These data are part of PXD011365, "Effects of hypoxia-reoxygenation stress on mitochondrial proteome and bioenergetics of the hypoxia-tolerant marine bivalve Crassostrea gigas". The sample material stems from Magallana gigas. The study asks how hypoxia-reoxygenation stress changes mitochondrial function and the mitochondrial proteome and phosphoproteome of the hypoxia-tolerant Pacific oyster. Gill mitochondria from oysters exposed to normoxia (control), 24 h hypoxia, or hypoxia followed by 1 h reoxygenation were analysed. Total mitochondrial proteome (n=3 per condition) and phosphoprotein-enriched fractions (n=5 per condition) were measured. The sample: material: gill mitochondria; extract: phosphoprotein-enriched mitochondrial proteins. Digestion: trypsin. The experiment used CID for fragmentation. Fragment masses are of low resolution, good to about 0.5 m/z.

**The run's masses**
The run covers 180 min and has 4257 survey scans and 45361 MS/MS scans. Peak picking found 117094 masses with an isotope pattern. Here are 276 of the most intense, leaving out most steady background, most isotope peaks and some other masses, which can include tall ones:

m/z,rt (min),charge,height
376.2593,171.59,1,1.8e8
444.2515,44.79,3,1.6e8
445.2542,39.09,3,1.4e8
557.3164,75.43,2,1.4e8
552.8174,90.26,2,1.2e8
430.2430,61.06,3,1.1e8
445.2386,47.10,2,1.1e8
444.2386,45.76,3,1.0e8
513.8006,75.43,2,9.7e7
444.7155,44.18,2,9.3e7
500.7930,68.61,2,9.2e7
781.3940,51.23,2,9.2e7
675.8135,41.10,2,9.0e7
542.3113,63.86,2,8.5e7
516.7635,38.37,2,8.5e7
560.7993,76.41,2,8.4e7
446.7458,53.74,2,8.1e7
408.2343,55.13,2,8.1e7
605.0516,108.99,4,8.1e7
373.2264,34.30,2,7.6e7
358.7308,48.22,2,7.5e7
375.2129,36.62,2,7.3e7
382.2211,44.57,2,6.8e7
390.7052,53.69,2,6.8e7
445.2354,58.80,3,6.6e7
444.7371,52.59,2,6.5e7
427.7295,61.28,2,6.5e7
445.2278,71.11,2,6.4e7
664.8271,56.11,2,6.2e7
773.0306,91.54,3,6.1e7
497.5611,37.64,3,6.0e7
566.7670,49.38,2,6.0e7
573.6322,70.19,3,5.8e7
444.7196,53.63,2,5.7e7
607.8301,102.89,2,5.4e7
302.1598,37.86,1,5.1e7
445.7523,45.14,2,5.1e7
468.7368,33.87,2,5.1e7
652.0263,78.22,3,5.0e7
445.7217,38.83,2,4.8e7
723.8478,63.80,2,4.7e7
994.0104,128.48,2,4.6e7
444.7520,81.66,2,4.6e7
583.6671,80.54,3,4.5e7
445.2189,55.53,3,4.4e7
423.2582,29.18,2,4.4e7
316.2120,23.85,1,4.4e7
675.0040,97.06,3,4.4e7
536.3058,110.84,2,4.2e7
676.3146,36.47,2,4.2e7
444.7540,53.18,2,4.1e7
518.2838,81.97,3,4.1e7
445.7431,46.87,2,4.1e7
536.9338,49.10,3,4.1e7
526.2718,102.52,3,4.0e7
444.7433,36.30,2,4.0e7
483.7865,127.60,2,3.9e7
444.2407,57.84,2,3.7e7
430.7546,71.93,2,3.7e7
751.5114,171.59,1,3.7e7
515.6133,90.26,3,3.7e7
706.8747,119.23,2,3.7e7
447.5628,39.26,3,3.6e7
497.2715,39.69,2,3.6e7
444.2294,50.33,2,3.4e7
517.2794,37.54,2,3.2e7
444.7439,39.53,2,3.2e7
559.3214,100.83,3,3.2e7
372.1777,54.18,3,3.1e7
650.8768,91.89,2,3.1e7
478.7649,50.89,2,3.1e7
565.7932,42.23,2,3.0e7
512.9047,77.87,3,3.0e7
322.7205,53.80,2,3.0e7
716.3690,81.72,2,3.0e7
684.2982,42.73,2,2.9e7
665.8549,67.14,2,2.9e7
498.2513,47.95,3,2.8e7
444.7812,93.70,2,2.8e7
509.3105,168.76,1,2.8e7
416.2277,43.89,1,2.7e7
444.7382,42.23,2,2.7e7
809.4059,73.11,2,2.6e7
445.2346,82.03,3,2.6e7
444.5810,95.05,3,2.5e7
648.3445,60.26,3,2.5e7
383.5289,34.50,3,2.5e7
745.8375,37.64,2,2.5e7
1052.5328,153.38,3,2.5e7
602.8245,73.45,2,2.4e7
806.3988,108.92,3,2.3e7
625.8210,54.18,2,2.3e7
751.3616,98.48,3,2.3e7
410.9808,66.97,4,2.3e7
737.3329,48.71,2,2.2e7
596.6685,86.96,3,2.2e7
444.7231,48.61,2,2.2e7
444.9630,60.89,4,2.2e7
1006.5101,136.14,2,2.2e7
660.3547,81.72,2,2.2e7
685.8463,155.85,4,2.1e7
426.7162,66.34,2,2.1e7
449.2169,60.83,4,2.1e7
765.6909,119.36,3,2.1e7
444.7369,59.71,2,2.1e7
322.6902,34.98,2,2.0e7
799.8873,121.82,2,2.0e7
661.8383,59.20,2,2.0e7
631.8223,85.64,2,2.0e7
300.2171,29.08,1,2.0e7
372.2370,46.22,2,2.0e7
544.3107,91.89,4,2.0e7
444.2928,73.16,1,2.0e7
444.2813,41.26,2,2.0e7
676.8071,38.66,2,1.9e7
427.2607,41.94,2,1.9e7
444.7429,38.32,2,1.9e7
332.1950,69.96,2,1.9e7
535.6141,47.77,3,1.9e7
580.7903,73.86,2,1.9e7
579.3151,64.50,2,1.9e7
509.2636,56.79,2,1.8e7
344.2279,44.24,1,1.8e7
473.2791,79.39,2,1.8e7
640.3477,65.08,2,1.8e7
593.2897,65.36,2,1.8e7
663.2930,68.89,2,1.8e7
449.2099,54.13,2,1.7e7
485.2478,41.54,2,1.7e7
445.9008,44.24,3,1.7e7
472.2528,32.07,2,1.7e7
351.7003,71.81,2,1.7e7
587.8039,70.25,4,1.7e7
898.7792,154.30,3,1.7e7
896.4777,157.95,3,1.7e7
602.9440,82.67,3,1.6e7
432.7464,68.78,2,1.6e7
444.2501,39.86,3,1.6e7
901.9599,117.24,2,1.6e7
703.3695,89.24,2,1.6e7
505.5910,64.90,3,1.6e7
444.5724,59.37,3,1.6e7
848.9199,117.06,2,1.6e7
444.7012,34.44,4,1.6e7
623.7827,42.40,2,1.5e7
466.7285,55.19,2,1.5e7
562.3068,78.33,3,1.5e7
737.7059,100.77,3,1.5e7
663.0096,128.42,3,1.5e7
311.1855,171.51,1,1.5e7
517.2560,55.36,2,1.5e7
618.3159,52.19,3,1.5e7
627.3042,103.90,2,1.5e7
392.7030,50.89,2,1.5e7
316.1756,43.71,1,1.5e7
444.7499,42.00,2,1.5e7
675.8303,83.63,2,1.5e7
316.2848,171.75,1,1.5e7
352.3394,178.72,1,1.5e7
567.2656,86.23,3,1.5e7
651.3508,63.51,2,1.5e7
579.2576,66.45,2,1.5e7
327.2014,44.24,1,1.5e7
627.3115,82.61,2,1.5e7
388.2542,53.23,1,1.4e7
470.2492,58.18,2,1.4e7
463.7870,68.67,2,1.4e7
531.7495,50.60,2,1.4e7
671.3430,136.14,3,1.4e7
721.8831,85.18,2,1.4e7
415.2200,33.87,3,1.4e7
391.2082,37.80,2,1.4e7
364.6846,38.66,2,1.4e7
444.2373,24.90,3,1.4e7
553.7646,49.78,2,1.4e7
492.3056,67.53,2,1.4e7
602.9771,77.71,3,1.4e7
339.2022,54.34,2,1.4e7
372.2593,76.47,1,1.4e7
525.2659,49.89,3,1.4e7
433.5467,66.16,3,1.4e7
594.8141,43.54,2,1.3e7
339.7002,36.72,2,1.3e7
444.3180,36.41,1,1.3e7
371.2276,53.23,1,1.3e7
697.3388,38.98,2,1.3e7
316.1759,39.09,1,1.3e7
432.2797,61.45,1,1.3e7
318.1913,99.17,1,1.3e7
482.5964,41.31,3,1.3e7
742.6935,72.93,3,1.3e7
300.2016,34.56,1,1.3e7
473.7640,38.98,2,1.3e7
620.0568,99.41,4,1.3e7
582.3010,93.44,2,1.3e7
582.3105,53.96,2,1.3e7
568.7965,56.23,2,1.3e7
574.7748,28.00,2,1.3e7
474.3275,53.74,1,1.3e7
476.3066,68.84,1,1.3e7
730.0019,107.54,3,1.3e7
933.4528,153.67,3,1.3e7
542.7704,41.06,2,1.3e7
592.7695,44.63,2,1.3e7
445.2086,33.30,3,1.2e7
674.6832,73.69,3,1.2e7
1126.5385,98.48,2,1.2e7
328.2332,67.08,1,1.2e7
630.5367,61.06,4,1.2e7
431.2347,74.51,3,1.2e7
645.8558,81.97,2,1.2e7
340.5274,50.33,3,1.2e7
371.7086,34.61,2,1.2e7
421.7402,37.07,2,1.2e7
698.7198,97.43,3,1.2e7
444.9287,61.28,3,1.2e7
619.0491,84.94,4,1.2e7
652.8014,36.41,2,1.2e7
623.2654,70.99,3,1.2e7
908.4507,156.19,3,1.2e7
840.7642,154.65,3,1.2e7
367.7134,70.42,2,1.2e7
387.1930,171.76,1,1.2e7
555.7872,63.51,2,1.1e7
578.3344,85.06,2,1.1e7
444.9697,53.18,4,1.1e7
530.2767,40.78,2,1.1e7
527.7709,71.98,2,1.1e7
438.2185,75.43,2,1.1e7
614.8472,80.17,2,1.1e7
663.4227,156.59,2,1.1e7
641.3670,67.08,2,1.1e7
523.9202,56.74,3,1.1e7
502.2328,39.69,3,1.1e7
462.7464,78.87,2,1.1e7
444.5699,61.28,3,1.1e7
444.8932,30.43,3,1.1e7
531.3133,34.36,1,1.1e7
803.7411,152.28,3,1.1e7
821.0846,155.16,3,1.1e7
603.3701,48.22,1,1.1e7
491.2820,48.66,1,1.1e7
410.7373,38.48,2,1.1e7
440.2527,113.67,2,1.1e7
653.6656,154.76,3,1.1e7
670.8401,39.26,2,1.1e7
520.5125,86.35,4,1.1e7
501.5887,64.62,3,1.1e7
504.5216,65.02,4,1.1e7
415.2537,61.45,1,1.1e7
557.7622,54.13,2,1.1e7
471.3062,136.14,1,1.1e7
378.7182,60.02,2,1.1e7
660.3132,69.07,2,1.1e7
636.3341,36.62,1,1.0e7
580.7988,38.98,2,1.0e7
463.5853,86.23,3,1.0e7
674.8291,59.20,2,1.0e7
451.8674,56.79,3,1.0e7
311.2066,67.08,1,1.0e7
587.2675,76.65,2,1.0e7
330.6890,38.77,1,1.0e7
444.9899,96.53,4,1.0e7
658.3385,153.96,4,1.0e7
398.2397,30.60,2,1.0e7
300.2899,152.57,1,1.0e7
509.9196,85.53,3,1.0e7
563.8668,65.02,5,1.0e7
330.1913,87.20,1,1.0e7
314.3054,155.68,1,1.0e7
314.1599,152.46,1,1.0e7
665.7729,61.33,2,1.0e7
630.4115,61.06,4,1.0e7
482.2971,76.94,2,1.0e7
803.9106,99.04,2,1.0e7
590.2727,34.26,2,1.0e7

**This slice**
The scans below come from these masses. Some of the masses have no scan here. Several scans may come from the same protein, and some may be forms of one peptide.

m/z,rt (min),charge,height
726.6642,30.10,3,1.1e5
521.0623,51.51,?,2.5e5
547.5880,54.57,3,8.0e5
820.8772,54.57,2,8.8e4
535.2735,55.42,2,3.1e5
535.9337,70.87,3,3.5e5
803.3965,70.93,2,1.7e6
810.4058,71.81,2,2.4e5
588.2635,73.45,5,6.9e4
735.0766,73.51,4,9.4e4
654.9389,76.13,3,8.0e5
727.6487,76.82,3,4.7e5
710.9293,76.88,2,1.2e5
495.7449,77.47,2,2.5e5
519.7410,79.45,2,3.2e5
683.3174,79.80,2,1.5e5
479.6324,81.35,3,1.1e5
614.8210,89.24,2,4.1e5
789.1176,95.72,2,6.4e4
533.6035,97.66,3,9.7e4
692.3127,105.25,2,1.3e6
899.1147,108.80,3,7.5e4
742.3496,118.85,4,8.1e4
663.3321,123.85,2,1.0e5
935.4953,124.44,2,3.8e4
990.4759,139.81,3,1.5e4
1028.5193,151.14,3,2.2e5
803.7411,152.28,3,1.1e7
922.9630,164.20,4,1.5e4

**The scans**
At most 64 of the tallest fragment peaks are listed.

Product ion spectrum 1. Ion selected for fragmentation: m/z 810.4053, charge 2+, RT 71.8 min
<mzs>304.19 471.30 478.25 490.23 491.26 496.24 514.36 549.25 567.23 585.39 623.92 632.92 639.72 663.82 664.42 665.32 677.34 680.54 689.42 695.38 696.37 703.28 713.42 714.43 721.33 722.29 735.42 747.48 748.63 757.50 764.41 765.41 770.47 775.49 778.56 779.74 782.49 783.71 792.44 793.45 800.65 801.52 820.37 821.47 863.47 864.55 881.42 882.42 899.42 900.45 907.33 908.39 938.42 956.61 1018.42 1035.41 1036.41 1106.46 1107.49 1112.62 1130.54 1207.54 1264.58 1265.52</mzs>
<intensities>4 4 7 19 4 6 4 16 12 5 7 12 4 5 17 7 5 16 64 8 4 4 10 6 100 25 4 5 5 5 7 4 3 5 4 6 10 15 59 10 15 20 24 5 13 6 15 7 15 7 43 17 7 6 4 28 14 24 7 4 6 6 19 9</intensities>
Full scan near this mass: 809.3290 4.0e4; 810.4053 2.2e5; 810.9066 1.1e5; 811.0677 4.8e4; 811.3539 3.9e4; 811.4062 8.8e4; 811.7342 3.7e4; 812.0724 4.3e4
Peptide: EILGTAQSVGC(pam)SVER (confidence 90%)
From: Large ribosomal subunit protein uL11 (A0A8W8N1Z8, Magallana gigas)
Peak assignments: 304.19 [y2], 490.23 [y4], 491.26 [y4 isotope], 496.24 [b5-H2O], 514.36 [b5], 567.23 [b6-H2O], 585.39 [b6], 632.92 [y12^2+], 664.42 [y5], 665.32 [y5 isotope], 680.54 [y13-H2O^2+], 689.42 [y13^2+], 695.38 [b7-H2O], 703.28 [y6-H2O], 713.42 [b7], 714.43 [b7 isotope], 721.33 [y6], 722.29 [y6 isotope], 801.52 [precursor-H2O^2+], 820.37 [y7], 821.47 [y7 isotope], 881.42 [b9-H2O], 899.42 [b9], 900.45 [b9 isotope], 907.33 [y8], 908.39 [y8 isotope], 938.42 [b10-H2O], 956.61 [b10], 1018.42 [y9-NH3], 1035.41 [y9], 1036.41 [y9 isotope], 1106.46 [y10], 1107.49 [y10 isotope], 1112.62 [b11-H2O], 1130.54 [b11], 1207.54 [y11], 1264.58 [y12], 1265.52 [y12 isotope]

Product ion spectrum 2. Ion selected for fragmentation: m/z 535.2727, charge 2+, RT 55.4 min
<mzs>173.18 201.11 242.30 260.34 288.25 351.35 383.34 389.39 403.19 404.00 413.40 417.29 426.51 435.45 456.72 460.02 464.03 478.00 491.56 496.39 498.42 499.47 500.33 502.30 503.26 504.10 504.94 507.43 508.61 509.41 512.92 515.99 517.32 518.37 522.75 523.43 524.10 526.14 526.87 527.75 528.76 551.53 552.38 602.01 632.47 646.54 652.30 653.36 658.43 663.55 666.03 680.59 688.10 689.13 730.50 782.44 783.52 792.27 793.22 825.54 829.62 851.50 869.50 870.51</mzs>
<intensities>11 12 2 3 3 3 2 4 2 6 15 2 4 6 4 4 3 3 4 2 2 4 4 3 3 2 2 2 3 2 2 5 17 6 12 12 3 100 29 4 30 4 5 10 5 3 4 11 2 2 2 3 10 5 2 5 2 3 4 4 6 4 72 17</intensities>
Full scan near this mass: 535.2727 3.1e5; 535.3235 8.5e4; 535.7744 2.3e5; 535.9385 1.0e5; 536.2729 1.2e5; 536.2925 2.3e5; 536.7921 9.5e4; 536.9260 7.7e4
Peptide: SLSETYELK (confidence 99%)
From: Septin (CGI_10022558, K1QND2, Magallana gigas)
Peak assignments: 173.18 [a2], 201.11 [b2], 288.25 [b3], 389.39 [y3], 417.29 [b4], 526.14 [precursor-H2O^2+], 552.38 [y4], 653.36 [y5], 851.50 [y7-H2O], 869.50 [y7], 870.51 [y7 isotope]

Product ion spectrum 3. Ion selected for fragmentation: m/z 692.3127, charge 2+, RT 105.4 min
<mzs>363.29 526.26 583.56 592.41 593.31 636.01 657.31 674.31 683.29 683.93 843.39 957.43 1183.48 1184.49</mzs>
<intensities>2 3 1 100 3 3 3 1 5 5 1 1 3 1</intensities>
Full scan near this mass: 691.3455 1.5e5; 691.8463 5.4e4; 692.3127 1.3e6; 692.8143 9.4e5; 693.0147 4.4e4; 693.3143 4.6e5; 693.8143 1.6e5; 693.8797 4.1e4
Peptide: LSPENWMYGMR (confidence 99%)
From: NADH dehydrogenase [ubiquinone] 1 alpha subcomplex subunit 4 (A0A8W8ND54, Magallana gigas)
Peak assignments: 363.29 [y3], 526.26 [y4], 592.41 [y9^2+], 636.01 [y10^2+], 657.31 [y5], 683.29 [precursor-H2O^2+], 843.39 [y6], 957.43 [y7], 1183.48 [y9], 1184.49 [y9 isotope]

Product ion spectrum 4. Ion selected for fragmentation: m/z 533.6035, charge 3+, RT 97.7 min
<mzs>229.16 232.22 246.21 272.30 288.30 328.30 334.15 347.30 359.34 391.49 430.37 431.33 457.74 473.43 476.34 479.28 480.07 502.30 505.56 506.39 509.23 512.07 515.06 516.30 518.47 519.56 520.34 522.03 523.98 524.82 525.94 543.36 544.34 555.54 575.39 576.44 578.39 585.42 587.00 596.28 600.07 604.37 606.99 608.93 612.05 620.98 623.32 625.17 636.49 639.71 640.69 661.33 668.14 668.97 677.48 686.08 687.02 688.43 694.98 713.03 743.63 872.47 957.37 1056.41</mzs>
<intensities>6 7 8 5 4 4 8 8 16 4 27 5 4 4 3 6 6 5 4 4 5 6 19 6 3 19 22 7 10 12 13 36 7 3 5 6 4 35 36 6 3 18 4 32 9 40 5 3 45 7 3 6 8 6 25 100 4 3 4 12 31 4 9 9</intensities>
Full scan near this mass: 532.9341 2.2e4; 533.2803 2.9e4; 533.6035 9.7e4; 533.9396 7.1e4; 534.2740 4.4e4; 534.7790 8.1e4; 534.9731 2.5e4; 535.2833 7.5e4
Peptide: HSGNLSMDDVIAIAR (confidence 99%)
From: Large ribosomal subunit protein uL11 (A0A8W8N1Z8, Magallana gigas)
Peak assignments: 229.16 [y2-NH3], 246.21 [y2], 359.34 [y3], 430.37 [y4], 431.33 [y4 isotope], 479.28 [b9^2+], 502.30 [y9^2+], 509.23 [b5], 543.36 [y5], 544.34 [y5 isotope], 578.39 [b6-H2O], 585.42 [b11^2+], 596.28 [b6], 612.05 [b12-H2O^2+], 620.98 [b12^2+], 677.48 [b13^2+], 713.03 [b14^2+], 872.47 [y8], 957.37 [b9], 1056.41 [b10]

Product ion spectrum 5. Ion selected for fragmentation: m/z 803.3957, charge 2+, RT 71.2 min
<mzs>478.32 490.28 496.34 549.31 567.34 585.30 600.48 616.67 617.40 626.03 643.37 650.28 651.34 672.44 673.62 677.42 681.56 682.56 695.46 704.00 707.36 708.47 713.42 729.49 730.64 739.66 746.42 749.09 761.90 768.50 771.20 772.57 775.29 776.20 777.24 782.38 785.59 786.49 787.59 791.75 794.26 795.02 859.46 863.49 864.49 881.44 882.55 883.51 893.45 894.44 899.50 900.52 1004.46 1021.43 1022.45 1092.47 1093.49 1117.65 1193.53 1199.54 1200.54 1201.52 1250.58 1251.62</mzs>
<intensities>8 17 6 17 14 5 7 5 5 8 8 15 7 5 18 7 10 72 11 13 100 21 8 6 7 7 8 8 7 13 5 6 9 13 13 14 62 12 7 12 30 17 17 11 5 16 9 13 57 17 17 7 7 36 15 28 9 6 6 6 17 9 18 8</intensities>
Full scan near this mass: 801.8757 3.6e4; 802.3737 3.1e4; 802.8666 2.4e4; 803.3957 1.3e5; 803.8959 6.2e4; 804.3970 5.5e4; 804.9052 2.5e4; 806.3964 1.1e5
Compared with scan 1, this peptide measures about 14.02 Da lighter. Shared peaks include that scan's b6, b7, b9 and y4. Shifted by that mass: scan 1's y5 to 650.28, y6 to 707.36, y8 to 893.45, y9 to 1021.43, y10 to 1092.47.
Peptide: EILGTAQSVGC(cam)SVER (confidence 99%)
From: Large ribosomal subunit protein uL11 (A0A8W8N1Z8, Magallana gigas)
Peak assignments: 490.28 [y4], 496.34 [b5-H2O], 567.34 [b6-H2O], 585.30 [b6], 626.03 [y12^2+], 650.28 [y5], 651.34 [y5 isotope], 682.56 [y13^2+], 695.46 [b7-H2O], 707.36 [y6], 708.47 [y6 isotope], 713.42 [b7], 782.38 [b8-H2O], 794.26 [precursor-H2O^2+], 881.44 [b9-H2O], 882.55 [b9-H2O isotope], 893.45 [y8], 894.44 [y8 isotope], 899.50 [b9], 900.52 [b9 isotope], 1004.46 [y9-NH3], 1021.43 [y9], 1022.45 [y9 isotope], 1092.47 [y10], 1093.49 [y10 isotope], 1193.53 [y11], 1250.58 [y12], 1251.62 [y12 isotope]

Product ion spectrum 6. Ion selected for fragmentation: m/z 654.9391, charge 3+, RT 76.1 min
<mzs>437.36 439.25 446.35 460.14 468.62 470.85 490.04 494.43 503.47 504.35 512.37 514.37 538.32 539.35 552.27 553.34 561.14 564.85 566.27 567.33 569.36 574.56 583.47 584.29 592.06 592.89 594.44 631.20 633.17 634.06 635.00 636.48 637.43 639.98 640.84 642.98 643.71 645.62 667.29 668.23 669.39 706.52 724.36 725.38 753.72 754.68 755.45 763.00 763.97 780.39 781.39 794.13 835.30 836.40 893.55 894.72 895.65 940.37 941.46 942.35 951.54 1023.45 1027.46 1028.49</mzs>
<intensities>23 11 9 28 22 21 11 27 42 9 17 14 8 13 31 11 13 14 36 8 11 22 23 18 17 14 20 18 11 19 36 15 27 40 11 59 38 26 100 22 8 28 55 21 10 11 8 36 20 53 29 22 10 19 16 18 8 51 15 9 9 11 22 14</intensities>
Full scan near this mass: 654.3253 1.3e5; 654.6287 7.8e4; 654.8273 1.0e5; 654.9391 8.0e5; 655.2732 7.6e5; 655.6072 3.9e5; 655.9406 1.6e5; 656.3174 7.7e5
Peptide: WDHPGQNTSC(cam)LDDFDR (confidence 99%)
From: cAMP-dependent protein kinase (A0A8W8JS02, Magallana gigas)
Peak assignments: 437.36 [y3], 439.25 [b3], 503.47 [b9-H2O^2+], 512.37 [b9^2+], 514.37 [y8^2+], 552.27 [y4], 553.34 [y4 isotope], 564.85 [y9^2+], 639.98 [b11-H2O^2+], 667.29 [y5], 668.23 [y5 isotope], 706.52 [b12^2+], 763.00 [y13^2+], 780.39 [y6], 781.39 [y6 isotope], 835.30 [b7], 940.37 [y7], 941.46 [y7 isotope], 1023.45 [b9], 1027.46 [y8], 1028.49 [y8 isotope]

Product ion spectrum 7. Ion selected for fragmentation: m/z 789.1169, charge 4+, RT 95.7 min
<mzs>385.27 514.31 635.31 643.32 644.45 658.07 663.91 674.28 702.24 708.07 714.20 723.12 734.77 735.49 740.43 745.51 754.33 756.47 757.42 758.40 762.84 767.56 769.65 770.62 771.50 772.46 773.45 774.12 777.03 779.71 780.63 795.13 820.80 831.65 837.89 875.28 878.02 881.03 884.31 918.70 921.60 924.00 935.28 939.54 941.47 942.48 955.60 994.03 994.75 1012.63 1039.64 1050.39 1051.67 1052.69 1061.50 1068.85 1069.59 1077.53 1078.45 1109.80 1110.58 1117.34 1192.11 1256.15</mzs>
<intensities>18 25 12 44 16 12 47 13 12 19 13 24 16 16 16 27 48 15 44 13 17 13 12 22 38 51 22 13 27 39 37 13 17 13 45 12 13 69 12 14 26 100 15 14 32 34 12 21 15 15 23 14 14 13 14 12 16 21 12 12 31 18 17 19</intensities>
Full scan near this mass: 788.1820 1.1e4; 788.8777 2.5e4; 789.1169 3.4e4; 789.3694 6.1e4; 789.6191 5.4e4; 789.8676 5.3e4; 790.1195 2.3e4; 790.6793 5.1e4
Peptide: KVD(me)APFVPSC(cam)KGPGDASNFDDYEEEPLR (confidence 45%) or KVDAPFVPSC(cam)KGPGD(me)ASNFDDYEEEPLR (confidence 20%) or K(me)VDAPFVPSC(cam)KGPGDASNFDDYEEEPLR (confidence 10%) or KVDAPFVPSC(cam)K(me)GPGDASNFDDYEEEPLR (confidence 10%)
From: cAMP-dependent protein kinase (A0A8W8JS02, Magallana gigas)
Peak assignments, assuming the first: 385.27 [y3], 514.31 [y4], 643.32 [y5], 644.45 [y5 isotope], 663.91 [b19^3+], 757.42 [y12^2+], 771.50 [b7], 772.46 [y6], 773.45 [y6 isotope], 820.80 [b16^2+], 837.89 [b23^3+], 881.03 [b24^3+], 921.60 [b18^2+], 924.00 [b25^3+], 935.28 [y7], 955.60 [b9], 1050.39 [y8], 1256.15 [b23^2+]

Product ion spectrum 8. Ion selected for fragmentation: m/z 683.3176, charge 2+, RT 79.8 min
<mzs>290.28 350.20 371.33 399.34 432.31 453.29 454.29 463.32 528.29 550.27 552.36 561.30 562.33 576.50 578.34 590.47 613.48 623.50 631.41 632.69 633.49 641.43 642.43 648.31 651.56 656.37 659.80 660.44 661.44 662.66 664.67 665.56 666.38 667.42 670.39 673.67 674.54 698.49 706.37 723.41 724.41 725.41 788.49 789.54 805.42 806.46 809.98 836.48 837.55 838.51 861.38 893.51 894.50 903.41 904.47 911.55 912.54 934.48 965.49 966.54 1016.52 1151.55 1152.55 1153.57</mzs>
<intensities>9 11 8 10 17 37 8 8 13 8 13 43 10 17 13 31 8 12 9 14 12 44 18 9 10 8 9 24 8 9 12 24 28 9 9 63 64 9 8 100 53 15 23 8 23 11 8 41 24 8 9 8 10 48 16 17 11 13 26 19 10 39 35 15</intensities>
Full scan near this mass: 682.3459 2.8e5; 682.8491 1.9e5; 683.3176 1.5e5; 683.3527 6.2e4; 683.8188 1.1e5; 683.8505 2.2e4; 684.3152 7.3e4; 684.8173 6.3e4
Peptide: ADYLDQVEQER (confidence 99%)
From: Double C2-like domain-containing protein beta (A0A8W8K088, Magallana gigas)
Peak assignments: 350.20 [b3], 432.31 [y3], 463.32 [b4], 550.27 [a5], 561.30 [y4], 562.33 [y4 isotope], 578.34 [b5], 590.47 [y9^2+], 660.44 [y5], 661.44 [y5 isotope], 674.54 [precursor-H2O^2+], 706.37 [b6], 788.49 [y6], 789.54 [y6 isotope], 805.42 [b7], 806.46 [b7 isotope], 903.41 [y7], 904.47 [y7 isotope], 934.48 [b8], 1016.52 [y8]

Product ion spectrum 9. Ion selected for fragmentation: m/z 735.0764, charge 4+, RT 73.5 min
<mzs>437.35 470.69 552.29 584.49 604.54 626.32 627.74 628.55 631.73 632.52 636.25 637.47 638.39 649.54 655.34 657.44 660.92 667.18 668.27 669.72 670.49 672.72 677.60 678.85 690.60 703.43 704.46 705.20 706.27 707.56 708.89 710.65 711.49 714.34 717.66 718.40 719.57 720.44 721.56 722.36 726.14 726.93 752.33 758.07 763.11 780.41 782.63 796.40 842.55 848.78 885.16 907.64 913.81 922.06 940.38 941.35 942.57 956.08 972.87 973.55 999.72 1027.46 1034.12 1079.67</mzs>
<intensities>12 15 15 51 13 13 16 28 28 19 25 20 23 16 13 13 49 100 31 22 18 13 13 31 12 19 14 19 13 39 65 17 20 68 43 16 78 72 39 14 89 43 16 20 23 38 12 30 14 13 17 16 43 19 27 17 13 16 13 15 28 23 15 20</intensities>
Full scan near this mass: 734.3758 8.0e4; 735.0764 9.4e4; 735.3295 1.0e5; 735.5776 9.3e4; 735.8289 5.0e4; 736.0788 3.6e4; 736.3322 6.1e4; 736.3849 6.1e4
Relative to scan 6, this peptide measures about 974.48 Da heavier. Recurring here: that scan's y3, y4, y5, y6, y7, y8 and y13^2+. Moved by the same mass, divided by the ion's charge: that scan's b9^2+ to 999.72 (b17^2+ here).
Peptide: AKEEFQNKWDHPGQNTSC(cam)LDDFDR (confidence 99%)
From: cAMP-dependent protein kinase (A0A8W8JS02, Magallana gigas)
Peak assignments: 437.35 [y3], 552.29 [y4], 667.18 [y5], 668.27 [y5 isotope], 707.56 [b11^2+], 714.34 [y12^2+], 763.11 [y13^2+], 780.41 [y6], 796.40 [b20^3+], 940.38 [y7], 941.35 [y7 isotope], 956.08 [b16^2+], 999.72 [b17^2+], 1027.46 [y8], 1079.67 [b18^2+]

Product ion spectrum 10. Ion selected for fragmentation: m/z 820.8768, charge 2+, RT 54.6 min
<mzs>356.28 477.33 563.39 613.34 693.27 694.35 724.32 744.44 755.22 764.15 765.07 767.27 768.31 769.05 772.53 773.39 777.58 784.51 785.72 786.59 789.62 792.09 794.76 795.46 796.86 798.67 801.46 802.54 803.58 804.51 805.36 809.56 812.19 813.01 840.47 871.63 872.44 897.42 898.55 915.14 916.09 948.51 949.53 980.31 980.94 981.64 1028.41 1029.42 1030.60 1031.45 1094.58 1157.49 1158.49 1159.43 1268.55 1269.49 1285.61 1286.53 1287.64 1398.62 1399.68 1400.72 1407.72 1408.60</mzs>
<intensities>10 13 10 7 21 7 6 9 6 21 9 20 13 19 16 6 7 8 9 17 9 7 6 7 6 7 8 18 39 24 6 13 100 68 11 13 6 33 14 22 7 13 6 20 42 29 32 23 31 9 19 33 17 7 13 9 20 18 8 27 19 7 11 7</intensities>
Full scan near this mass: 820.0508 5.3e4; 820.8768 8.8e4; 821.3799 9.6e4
Peptide: NKLQEMGFSENESK (confidence 90%)
From: Septin (CGI_10022558, K1QND2, Magallana gigas)
Peak assignments: 356.28 [b3], 477.33 [y4], 613.34 [b5], 693.27 [y6], 694.35 [y6 isotope], 744.44 [b6], 764.15 [y13^2+], 784.51 [b7-NH3], 801.46 [b7], 812.19 [precursor-H2O^2+], 840.47 [y7], 897.42 [y8], 898.55 [y8 isotope], 948.51 [b8], 949.53 [b8 isotope], 1028.41 [y9], 1029.42 [y9 isotope], 1157.49 [y10], 1158.49 [y10 isotope], 1268.55 [y11-NH3], 1269.49 [y11-NH3 isotope], 1285.61 [y11], 1286.53 [y11 isotope], 1398.62 [y12], 1399.68 [y12 isotope], 1407.72 [b12], 1408.60 [b12 isotope]

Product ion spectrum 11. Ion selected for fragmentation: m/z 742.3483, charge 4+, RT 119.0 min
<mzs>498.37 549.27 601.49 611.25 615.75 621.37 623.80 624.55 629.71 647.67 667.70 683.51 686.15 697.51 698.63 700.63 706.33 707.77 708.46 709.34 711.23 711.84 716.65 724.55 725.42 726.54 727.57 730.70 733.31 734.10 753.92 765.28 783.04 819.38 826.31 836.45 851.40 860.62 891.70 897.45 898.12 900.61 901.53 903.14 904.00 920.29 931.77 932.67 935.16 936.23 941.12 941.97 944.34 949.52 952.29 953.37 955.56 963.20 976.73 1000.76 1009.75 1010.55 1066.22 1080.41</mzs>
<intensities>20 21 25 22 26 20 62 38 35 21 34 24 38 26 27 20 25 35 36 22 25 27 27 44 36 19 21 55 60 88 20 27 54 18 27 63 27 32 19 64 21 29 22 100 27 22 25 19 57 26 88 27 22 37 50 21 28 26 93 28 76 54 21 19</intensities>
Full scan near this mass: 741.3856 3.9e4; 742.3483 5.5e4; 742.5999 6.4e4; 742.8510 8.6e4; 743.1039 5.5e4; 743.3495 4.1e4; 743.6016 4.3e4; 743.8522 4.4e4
Peptide: DHAVQEGLDHVGLWNQSMLQSEDVMK (confidence 99%)
From: Delta(3,5)-Delta(2,4)-dienoyl-CoA isomerase, mitochondrial (A0A8W8HWJ5, Magallana gigas)
Peak assignments: 601.49 [b11^2+], 621.37 [y5], 708.46 [y6], 783.04 [b21^3+], 819.38 [y7-NH3], 836.45 [y7], 897.45 [b24^3+], 900.61 [b16^2+], 941.12 [b25^3+], 944.34 [b17^2+], 949.52 [y8], 1009.75 [b18^2+], 1066.22 [b19^2+], 1080.41 [y9]

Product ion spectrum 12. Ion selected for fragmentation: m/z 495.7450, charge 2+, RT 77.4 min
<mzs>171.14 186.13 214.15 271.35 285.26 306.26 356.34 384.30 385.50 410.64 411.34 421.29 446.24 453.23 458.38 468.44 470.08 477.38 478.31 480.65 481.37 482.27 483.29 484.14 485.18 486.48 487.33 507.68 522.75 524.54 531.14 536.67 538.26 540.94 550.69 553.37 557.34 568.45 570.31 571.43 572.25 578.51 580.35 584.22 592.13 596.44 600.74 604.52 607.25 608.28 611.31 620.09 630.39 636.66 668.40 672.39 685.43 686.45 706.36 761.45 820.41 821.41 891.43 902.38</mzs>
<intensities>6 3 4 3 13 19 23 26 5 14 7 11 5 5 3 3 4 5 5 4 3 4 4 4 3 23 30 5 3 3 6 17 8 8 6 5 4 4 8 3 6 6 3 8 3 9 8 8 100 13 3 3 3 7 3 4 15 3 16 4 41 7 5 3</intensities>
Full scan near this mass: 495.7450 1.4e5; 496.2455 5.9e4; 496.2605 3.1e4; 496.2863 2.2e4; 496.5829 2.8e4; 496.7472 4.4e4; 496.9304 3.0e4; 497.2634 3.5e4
Peptide: VANVWDMR (confidence 99%)
From: Guanine nucleotide-binding protein subunit beta-5 (CGI_10024781, K1RF07, Magallana gigas)
Peak assignments: 171.14 [b2], 285.26 [b3], 306.26 [y2], 384.30 [b4], 385.50 [b4 isotope], 410.64 [y6^2+], 421.29 [y3], 446.24 [y7^2+], 553.37 [b5-NH3], 570.31 [b5], 571.43 [b5 isotope], 607.25 [y4], 608.28 [y4 isotope], 668.40 [b6-NH3], 685.43 [b6], 686.45 [b6 isotope], 706.36 [y5], 820.41 [y6], 821.41 [y6 isotope], 891.43 [y7]

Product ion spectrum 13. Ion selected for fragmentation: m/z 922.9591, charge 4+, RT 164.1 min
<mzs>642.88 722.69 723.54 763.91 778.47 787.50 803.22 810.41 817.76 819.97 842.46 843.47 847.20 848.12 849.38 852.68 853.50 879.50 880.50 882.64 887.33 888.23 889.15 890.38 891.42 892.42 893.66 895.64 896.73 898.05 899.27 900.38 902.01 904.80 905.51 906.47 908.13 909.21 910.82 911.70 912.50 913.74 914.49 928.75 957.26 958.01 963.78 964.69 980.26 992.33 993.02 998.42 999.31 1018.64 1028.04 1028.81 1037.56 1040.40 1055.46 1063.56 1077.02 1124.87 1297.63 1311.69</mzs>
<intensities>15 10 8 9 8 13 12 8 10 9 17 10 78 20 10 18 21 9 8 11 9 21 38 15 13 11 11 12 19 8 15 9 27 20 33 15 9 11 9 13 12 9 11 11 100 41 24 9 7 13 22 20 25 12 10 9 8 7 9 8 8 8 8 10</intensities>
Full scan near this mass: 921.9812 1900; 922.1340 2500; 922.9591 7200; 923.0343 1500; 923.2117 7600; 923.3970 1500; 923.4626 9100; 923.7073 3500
Peptide: AVDWWALGVLVYEMAAGYPPFFADQPIQIYEK isolated at M+1 (confidence 65%) or AVDWWALGVLVYEMAAGYPPFFADQPIQ(deam)IYEK (confidence 5%)
From: cAMP-dependent protein kinase (A0A8W8JS02, Magallana gigas), if the peptide is right
Peak assignments, assuming the first: 842.46 [b7], 843.47 [b7 isotope], 847.20 [y14^2+], 899.27 [b8], 900.38 [b8 isotope], 957.26 [y16^2+], 980.26 [b9-H2O], 992.33 [y17^2+], 998.42 [b9 or b18^2+], 1018.64 [y8], 1028.04 [y18^2+]

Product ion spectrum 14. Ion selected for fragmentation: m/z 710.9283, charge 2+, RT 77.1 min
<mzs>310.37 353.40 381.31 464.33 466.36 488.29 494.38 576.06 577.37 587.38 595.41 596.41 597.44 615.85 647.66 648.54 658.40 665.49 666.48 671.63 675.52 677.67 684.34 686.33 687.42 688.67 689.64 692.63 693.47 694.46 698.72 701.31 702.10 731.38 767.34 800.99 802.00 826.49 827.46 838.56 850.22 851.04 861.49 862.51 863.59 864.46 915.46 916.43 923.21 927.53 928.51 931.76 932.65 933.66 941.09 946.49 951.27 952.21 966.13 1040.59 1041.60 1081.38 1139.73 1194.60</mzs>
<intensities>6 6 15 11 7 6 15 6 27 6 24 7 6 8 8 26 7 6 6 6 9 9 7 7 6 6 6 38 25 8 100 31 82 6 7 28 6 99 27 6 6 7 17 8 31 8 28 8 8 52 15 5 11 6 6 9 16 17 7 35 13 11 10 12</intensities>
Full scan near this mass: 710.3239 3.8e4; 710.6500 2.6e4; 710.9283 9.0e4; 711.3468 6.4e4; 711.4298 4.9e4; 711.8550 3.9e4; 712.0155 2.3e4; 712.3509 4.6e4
Peptide: APLVLTPAAVNQVK (confidence 99%)
From: Iron-sulfur cluster assembly 1 homolog, mitochondrial (CGI_10014646, K1P9S4, Magallana gigas)
Peak assignments: 353.40 [a4], 381.31 [b4], 464.33 [y9^2+], 466.36 [a5], 488.29 [y4], 494.38 [b5], 577.37 [b6-H2O], 587.38 [y5], 595.41 [b6], 596.41 [b6 isotope], 658.40 [y6], 675.52 [y13^2+], 692.63 [b7], 702.10 [precursor-H2O^2+], 826.49 [y8], 827.46 [y8 isotope], 927.53 [y9], 928.51 [y9 isotope], 1040.59 [y10], 1041.60 [y10 isotope], 1139.73 [y11]

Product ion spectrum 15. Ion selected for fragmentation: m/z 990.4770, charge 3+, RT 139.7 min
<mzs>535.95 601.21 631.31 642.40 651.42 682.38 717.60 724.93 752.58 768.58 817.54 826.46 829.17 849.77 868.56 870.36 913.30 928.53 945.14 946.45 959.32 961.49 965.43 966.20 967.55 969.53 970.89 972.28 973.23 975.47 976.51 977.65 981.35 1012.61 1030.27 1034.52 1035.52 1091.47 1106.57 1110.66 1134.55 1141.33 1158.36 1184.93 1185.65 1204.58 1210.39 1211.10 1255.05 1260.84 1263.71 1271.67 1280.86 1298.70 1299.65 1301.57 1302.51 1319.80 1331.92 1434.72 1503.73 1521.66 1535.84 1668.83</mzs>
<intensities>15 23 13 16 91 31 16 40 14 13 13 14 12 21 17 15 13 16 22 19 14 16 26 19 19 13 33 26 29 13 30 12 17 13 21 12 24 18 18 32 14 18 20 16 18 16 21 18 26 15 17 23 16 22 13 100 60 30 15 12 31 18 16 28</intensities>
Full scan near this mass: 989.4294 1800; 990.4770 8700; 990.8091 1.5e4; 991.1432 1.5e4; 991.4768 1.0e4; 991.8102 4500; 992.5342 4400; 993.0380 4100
Peptide: IMNELSAN(deam)GVQIYSFPIDDETVAEANK (confidence 80%) or IMNELSANGVQ(deam)IYSFPIDDETVAEANK (confidence 5%)
From: Septin (CGI_10022558, K1QND2, Magallana gigas)
Peak assignments, assuming the first: 601.21 [b5], 631.31 [y6], 651.42 [y12^2+], 724.93 [y13^2+], 768.58 [y14^2+], 849.77 [y15^2+], 913.30 [b9-H2O], 959.32 [y9-NH3], 970.89 [y17^2+], 976.51 [y9], 977.65 [y9 isotope], 1030.27 [b10], 1091.47 [y10], 1110.66 [b20-H2O^2+], 1141.33 [y21^2+ or b11-NH3], 1158.36 [b11], 1184.93 [y22^2+], 1204.58 [y11], 1255.05 [b23^2+], 1271.67 [b12], 1301.57 [y12], 1302.51 [y12 isotope], 1319.80 [b24^2+], 1434.72 [b13], 1503.73 [b14-H2O], 1521.66 [b14], 1535.84 [y14], 1668.83 [b15]

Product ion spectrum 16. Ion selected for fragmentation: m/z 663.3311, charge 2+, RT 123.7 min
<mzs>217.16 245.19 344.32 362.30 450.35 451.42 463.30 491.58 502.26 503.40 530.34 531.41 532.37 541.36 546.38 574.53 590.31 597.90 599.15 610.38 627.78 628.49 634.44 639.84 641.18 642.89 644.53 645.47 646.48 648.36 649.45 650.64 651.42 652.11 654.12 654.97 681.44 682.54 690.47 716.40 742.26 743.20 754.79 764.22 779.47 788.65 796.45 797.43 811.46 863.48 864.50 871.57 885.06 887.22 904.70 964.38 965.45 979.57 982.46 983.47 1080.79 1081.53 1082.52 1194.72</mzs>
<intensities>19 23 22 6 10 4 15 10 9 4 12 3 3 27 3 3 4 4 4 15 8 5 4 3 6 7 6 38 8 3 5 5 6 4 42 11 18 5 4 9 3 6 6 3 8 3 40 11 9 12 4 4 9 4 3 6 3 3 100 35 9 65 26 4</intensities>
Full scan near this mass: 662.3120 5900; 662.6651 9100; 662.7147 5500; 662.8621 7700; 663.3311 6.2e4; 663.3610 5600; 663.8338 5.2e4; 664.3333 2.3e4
Peptide: MLVWDAFTTNK (confidence 99%)
From: Guanine nucleotide-binding protein subunit beta-5 (CGI_10024781, K1RF07, Magallana gigas)
Peak assignments: 217.16 [a2], 245.19 [b2], 344.32 [b3], 362.30 [y3], 463.30 [y4], 502.26 [a4], 530.34 [b4], 531.41 [b4 isotope], 541.36 [y9^2+], 597.90 [y10^2+], 610.38 [y5], 645.47 [b5], 646.48 [b5 isotope], 654.12 [precursor-H2O^2+], 681.44 [y6], 682.54 [y6 isotope], 716.40 [b6], 779.47 [y7-NH3], 796.45 [y7], 797.43 [y7 isotope], 863.48 [b7], 864.50 [b7 isotope], 982.46 [y8], 983.47 [y8 isotope], 1081.53 [y9], 1082.52 [y9 isotope], 1194.72 [y10]

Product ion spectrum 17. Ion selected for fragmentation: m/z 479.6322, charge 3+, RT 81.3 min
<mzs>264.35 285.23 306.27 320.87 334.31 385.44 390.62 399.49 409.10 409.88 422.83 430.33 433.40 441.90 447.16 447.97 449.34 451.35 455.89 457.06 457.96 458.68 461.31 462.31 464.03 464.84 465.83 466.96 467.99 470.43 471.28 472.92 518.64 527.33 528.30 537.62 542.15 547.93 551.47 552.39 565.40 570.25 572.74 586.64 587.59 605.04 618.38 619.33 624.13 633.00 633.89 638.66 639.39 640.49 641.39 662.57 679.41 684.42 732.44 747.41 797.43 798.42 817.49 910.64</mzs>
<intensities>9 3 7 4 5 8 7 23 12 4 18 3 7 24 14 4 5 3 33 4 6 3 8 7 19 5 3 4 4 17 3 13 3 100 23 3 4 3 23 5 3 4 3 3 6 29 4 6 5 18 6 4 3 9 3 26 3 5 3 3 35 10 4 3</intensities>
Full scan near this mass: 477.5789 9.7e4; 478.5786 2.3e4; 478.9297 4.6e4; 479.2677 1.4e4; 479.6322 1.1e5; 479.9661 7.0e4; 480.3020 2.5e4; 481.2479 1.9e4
Peptide: LDNKVNIIPVIAK (confidence 99%)
From: Septin (CGI_10022558, K1QND2, Magallana gigas)
Peak assignments: 264.35 [y5^2+], 320.87 [y6^2+], 399.49 [b7^2+], 430.33 [y4], 455.89 [b8^2+], 527.33 [y5], 528.30 [y5 isotope], 547.93 [y10^2+], 570.25 [b5], 605.04 [y11^2+], 640.49 [y6], 641.39 [y6 isotope], 662.57 [y12^2+], 684.42 [b6], 797.43 [b7], 798.42 [b7 isotope], 910.64 [b8]

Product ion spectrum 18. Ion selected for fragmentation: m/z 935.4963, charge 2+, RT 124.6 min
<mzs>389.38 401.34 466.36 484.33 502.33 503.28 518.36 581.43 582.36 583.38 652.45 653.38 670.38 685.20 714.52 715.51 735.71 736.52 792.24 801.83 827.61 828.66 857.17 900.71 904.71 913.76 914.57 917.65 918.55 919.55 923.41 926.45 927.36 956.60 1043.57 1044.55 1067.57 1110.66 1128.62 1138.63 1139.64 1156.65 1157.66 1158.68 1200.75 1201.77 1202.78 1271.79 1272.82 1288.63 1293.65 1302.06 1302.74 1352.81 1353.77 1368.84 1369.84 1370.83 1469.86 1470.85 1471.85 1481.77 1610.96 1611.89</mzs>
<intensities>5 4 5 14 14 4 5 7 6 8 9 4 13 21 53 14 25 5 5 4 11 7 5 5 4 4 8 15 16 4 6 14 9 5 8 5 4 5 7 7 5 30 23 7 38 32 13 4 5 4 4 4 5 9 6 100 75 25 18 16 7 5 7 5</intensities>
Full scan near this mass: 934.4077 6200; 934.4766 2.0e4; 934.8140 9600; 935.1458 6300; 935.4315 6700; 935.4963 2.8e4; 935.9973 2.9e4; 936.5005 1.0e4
Peptide: TGEITPAPFELPVEEKI (confidence 99%)
From: Heat shock 70 kDa protein 12A (A0A8W8NDG7, Magallana gigas)
Peak assignments: 389.38 [y3], 401.34 [b4], 484.33 [b5-H2O], 502.33 [b5], 503.28 [b5 isotope], 518.36 [y4], 581.43 [b6-H2O], 652.45 [b7-H2O], 670.38 [b7], 685.20 [y12^2+], 714.52 [y6], 715.51 [y6 isotope], 735.71 [y13^2+], 792.24 [y14^2+], 827.61 [y7], 828.66 [y7 isotope], 914.57 [b9], 926.45 [precursor-H2O^2+], 956.60 [y8], 1043.57 [b10], 1044.55 [b10 isotope], 1128.62 [a11], 1138.63 [b11-H2O], 1139.64 [b11-H2O isotope], 1156.65 [b11], 1157.66 [b11 isotope], 1200.75 [y10], 1201.77 [y10 isotope], 1271.79 [y11], 1352.81 [b13], 1353.77 [b13 isotope], 1368.84 [y12], 1369.84 [y12 isotope], 1469.86 [y13], 1470.85 [y13 isotope], 1481.77 [b14], 1610.96 [b15], 1611.89 [b15 isotope]

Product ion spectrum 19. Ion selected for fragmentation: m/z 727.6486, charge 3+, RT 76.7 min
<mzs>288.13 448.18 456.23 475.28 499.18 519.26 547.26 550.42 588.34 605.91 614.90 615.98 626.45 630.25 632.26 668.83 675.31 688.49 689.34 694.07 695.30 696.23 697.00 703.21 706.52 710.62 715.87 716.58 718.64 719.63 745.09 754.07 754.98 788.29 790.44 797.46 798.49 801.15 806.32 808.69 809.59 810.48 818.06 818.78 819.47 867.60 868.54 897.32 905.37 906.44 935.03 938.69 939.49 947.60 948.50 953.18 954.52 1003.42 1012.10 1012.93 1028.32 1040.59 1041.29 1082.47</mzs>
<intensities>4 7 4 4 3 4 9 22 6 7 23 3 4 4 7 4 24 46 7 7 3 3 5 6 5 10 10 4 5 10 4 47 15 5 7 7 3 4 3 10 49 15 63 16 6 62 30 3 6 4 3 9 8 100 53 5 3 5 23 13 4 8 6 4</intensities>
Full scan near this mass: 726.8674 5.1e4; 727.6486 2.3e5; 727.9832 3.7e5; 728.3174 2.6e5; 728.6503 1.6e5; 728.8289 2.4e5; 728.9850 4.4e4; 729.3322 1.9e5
Peptide: TGEC(cam)VQMFEGHDSDINSVR (confidence 99%)
From: Guanine nucleotide-binding protein subunit beta-5 (CGI_10024781, K1RF07, Magallana gigas)
Peak assignments: 288.13 [b3], 448.18 [b4], 475.28 [y4], 547.26 [b5], 550.42 [y10^2+], 588.34 [y5], 614.90 [y11^2+], 675.31 [b6], 688.49 [y12^2+], 754.07 [y13^2+], 790.44 [y7], 797.46 [b14^2+], 806.32 [b7], 818.06 [y14^2+], 867.60 [y15^2+], 905.37 [y8], 938.69 [y16-H2O^2+], 947.60 [y16^2+], 954.52 [b17^2+], 1012.10 [y17^2+], 1040.59 [y18^2+], 1082.47 [b9]

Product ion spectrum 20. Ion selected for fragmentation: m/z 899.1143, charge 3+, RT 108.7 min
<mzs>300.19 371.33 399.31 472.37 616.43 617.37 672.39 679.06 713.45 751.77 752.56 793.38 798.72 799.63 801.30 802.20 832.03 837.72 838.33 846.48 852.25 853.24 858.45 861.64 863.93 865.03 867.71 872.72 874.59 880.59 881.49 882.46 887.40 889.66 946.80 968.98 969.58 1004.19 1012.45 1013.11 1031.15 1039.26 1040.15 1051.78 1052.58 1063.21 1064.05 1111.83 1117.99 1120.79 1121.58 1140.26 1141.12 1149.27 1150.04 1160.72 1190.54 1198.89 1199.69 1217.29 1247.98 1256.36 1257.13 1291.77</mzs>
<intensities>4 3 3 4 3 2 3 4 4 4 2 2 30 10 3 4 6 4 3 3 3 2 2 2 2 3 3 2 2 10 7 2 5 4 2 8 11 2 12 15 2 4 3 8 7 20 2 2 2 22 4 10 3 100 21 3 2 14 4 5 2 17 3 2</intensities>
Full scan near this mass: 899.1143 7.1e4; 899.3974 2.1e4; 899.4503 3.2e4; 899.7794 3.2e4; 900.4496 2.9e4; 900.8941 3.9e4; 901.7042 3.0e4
Peptide: unassigned

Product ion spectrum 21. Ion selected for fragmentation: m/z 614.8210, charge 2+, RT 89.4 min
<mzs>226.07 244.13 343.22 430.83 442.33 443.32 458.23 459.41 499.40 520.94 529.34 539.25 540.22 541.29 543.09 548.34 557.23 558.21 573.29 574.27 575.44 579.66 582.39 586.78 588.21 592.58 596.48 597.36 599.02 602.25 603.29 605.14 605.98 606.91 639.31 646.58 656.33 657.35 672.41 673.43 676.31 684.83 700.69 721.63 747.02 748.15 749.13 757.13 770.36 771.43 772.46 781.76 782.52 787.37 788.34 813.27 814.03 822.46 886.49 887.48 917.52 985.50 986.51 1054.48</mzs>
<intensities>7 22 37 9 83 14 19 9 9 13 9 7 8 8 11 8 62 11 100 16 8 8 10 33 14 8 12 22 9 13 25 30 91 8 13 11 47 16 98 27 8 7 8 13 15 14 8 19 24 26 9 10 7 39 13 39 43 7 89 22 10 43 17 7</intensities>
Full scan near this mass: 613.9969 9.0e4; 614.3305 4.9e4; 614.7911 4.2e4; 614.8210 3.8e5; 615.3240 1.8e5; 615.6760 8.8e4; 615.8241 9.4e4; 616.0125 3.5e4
Peptide: NEVDVVMPGLR (confidence 99%)
From: Uncharacterized protein (CGI_10025666, K1QWT7, Magallana gigas)
Peak assignments: 226.07 [b2-H2O], 244.13 [b2], 343.22 [b3], 442.33 [y4], 443.32 [y4 isotope], 458.23 [b4], 539.25 [b5-H2O], 540.22 [b5-NH3], 557.23 [b5], 558.21 [b5 isotope], 573.29 [y5], 574.27 [y5 isotope], 605.98 [precursor-H2O^2+], 639.31 [b6-NH3], 656.33 [b6], 657.35 [b6 isotope], 672.41 [y6], 673.43 [y6 isotope], 770.36 [b7-NH3], 771.43 [y7], 772.46 [y7 isotope], 787.37 [b7], 788.34 [b7 isotope], 886.49 [y8], 887.48 [y8 isotope], 985.50 [y9], 986.51 [y9 isotope], 1054.48 [b10]

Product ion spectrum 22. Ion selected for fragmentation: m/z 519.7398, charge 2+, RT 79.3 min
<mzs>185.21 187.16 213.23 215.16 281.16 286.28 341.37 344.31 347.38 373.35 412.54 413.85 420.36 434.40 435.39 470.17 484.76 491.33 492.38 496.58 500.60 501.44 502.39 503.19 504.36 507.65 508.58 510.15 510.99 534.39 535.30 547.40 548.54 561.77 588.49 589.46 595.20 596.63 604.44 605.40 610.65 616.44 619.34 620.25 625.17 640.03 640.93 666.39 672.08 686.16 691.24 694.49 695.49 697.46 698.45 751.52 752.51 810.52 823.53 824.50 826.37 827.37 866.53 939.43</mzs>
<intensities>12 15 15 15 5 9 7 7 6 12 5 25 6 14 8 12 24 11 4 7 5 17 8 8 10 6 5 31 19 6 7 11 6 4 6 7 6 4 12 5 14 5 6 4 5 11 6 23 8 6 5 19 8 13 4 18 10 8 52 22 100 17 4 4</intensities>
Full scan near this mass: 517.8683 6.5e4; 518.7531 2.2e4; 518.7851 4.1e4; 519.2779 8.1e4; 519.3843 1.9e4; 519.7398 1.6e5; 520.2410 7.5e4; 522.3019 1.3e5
Peptide: VLC(cam)MDWSK (confidence 99%)
From: Guanine nucleotide-binding protein subunit beta-5 (CGI_10024781, K1RF07, Magallana gigas)
Peak assignments: 185.21 [a2], 213.23 [b2], 373.35 [b3], 413.85 [y6^2+], 420.36 [y3], 504.36 [b4], 535.30 [y4], 619.34 [b5], 666.39 [y5], 826.37 [y6], 827.37 [y6 isotope], 939.43 [y7]

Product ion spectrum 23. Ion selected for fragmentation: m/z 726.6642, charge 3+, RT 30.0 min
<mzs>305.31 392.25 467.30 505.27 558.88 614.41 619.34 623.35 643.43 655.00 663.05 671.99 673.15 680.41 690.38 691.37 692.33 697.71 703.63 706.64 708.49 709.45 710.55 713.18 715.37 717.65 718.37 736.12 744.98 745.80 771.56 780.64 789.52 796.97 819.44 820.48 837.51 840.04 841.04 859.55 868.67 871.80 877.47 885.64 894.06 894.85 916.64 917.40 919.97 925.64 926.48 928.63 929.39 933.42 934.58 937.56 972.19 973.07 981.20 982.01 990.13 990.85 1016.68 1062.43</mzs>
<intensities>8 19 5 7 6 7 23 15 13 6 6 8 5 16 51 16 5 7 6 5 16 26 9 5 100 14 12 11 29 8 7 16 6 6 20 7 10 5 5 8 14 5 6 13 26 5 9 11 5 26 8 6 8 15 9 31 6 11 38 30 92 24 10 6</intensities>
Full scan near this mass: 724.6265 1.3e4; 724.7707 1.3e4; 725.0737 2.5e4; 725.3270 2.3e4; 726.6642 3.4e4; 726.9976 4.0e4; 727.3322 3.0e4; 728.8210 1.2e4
Peptide: unidentified

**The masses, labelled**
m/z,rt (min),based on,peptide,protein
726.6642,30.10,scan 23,unlabelled,-
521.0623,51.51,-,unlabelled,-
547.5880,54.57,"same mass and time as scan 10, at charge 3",NKLQEMGFSENESK,Septin (K1QND2)
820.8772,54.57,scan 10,NKLQEMGFSENESK,Septin (K1QND2)
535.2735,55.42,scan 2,SLSETYELK,Septin (K1QND2)
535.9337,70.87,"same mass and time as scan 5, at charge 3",EILGTAQSVGC(cam)SVER,Large ribosomal subunit protein uL11 (A0A8W8N1Z8)
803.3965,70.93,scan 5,EILGTAQSVGC(cam)SVER,Large ribosomal subunit protein uL11 (A0A8W8N1Z8)
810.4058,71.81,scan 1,EILGTAQSVGC(pam)SVER,Large ribosomal subunit protein uL11 (A0A8W8N1Z8)
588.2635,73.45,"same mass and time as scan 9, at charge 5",AKEEFQNKWDHPGQNTSC(cam)LDDFDR,cAMP-dependent protein kinase (A0A8W8JS02)
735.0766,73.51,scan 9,AKEEFQNKWDHPGQNTSC(cam)LDDFDR,cAMP-dependent protein kinase (A0A8W8JS02)
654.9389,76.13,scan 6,WDHPGQNTSC(cam)LDDFDR,cAMP-dependent protein kinase (A0A8W8JS02)
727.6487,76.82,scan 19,TGEC(cam)VQMFEGHDSDINSVR,Guanine nucleotide-binding protein subunit beta-5 (K1RF07)
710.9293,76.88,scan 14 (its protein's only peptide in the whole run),APLVLTPAAVNQVK,"Iron-sulfur cluster assembly 1 homolog, mitochondrial (K1P9S4) (rests on one peptide)"
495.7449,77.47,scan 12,VANVWDMR,Guanine nucleotide-binding protein subunit beta-5 (K1RF07)
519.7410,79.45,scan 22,VLC(cam)MDWSK,Guanine nucleotide-binding protein subunit beta-5 (K1RF07)
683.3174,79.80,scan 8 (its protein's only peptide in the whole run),ADYLDQVEQER,Double C2-like domain-containing protein beta (A0A8W8K088) (rests on one peptide)
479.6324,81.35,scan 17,LDNKVNIIPVIAK,Septin (K1QND2)
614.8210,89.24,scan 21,NEVDVVMPGLR,Uncharacterized protein (K1QWT7)
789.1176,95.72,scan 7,KVD(me)APFVPSC(cam)KGPGDASNFDDYEEEPLR (site uncertain),cAMP-dependent protein kinase (A0A8W8JS02)
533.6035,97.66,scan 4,HSGNLSMDDVIAIAR,Large ribosomal subunit protein uL11 (A0A8W8N1Z8)
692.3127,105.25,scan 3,LSPENWMYGMR,NADH dehydrogenase [ubiquinone] 1 alpha subcomplex subunit 4 (A0A8W8ND54)
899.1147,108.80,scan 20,unlabelled,-
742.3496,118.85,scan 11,DHAVQEGLDHVGLWNQSMLQSEDVMK,"Delta(3,5)-Delta(2,4)-dienoyl-CoA isomerase, mitochondrial (A0A8W8HWJ5)"
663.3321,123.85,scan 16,MLVWDAFTTNK,Guanine nucleotide-binding protein subunit beta-5 (K1RF07)
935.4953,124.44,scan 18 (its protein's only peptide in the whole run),TGEITPAPFELPVEEKI,Heat shock 70 kDa protein 12A (A0A8W8NDG7) (rests on one peptide)
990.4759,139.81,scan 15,IMNELSAN(deam)GVQIYSFPIDDETVAEANK (site uncertain),Septin (K1QND2)
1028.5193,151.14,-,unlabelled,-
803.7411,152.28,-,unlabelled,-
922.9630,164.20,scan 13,AVDWWALGVLVYEMAAGYPPFFADQPIQIYEK isolated at M+1 (uncertain),"cAMP-dependent protein kinase (A0A8W8JS02), if the peptide is right"

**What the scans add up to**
- Scans 1, 4 and 5: 2 peptides of Large ribosomal subunit protein uL11 (A0A8W8N1Z8, Magallana gigas). These scans cover residues 100-114 and 131-145 of its 165 residues.
- Scans 2, 10, 15 and 17: 4 peptides of Septin (CGI_10022558, K1QND2, Magallana gigas). These scans cover residues 236-248, 264-290 and 364-386 of its 475 residues.
- Scans 6, 7 and 9: 3 peptides of cAMP-dependent protein kinase (A0A8W8JS02, Magallana gigas). These scans cover residues 44-67 and 331-358 of its 372 residues. Scan 13 may belong here too.
- Scans 12, 16, 19 and 22: 4 peptides of Guanine nucleotide-binding protein subunit beta-5 (CGI_10024781, K1RF07, Magallana gigas). These scans cover residues 69-76, 90-100 and 221-247 of its 367 residues.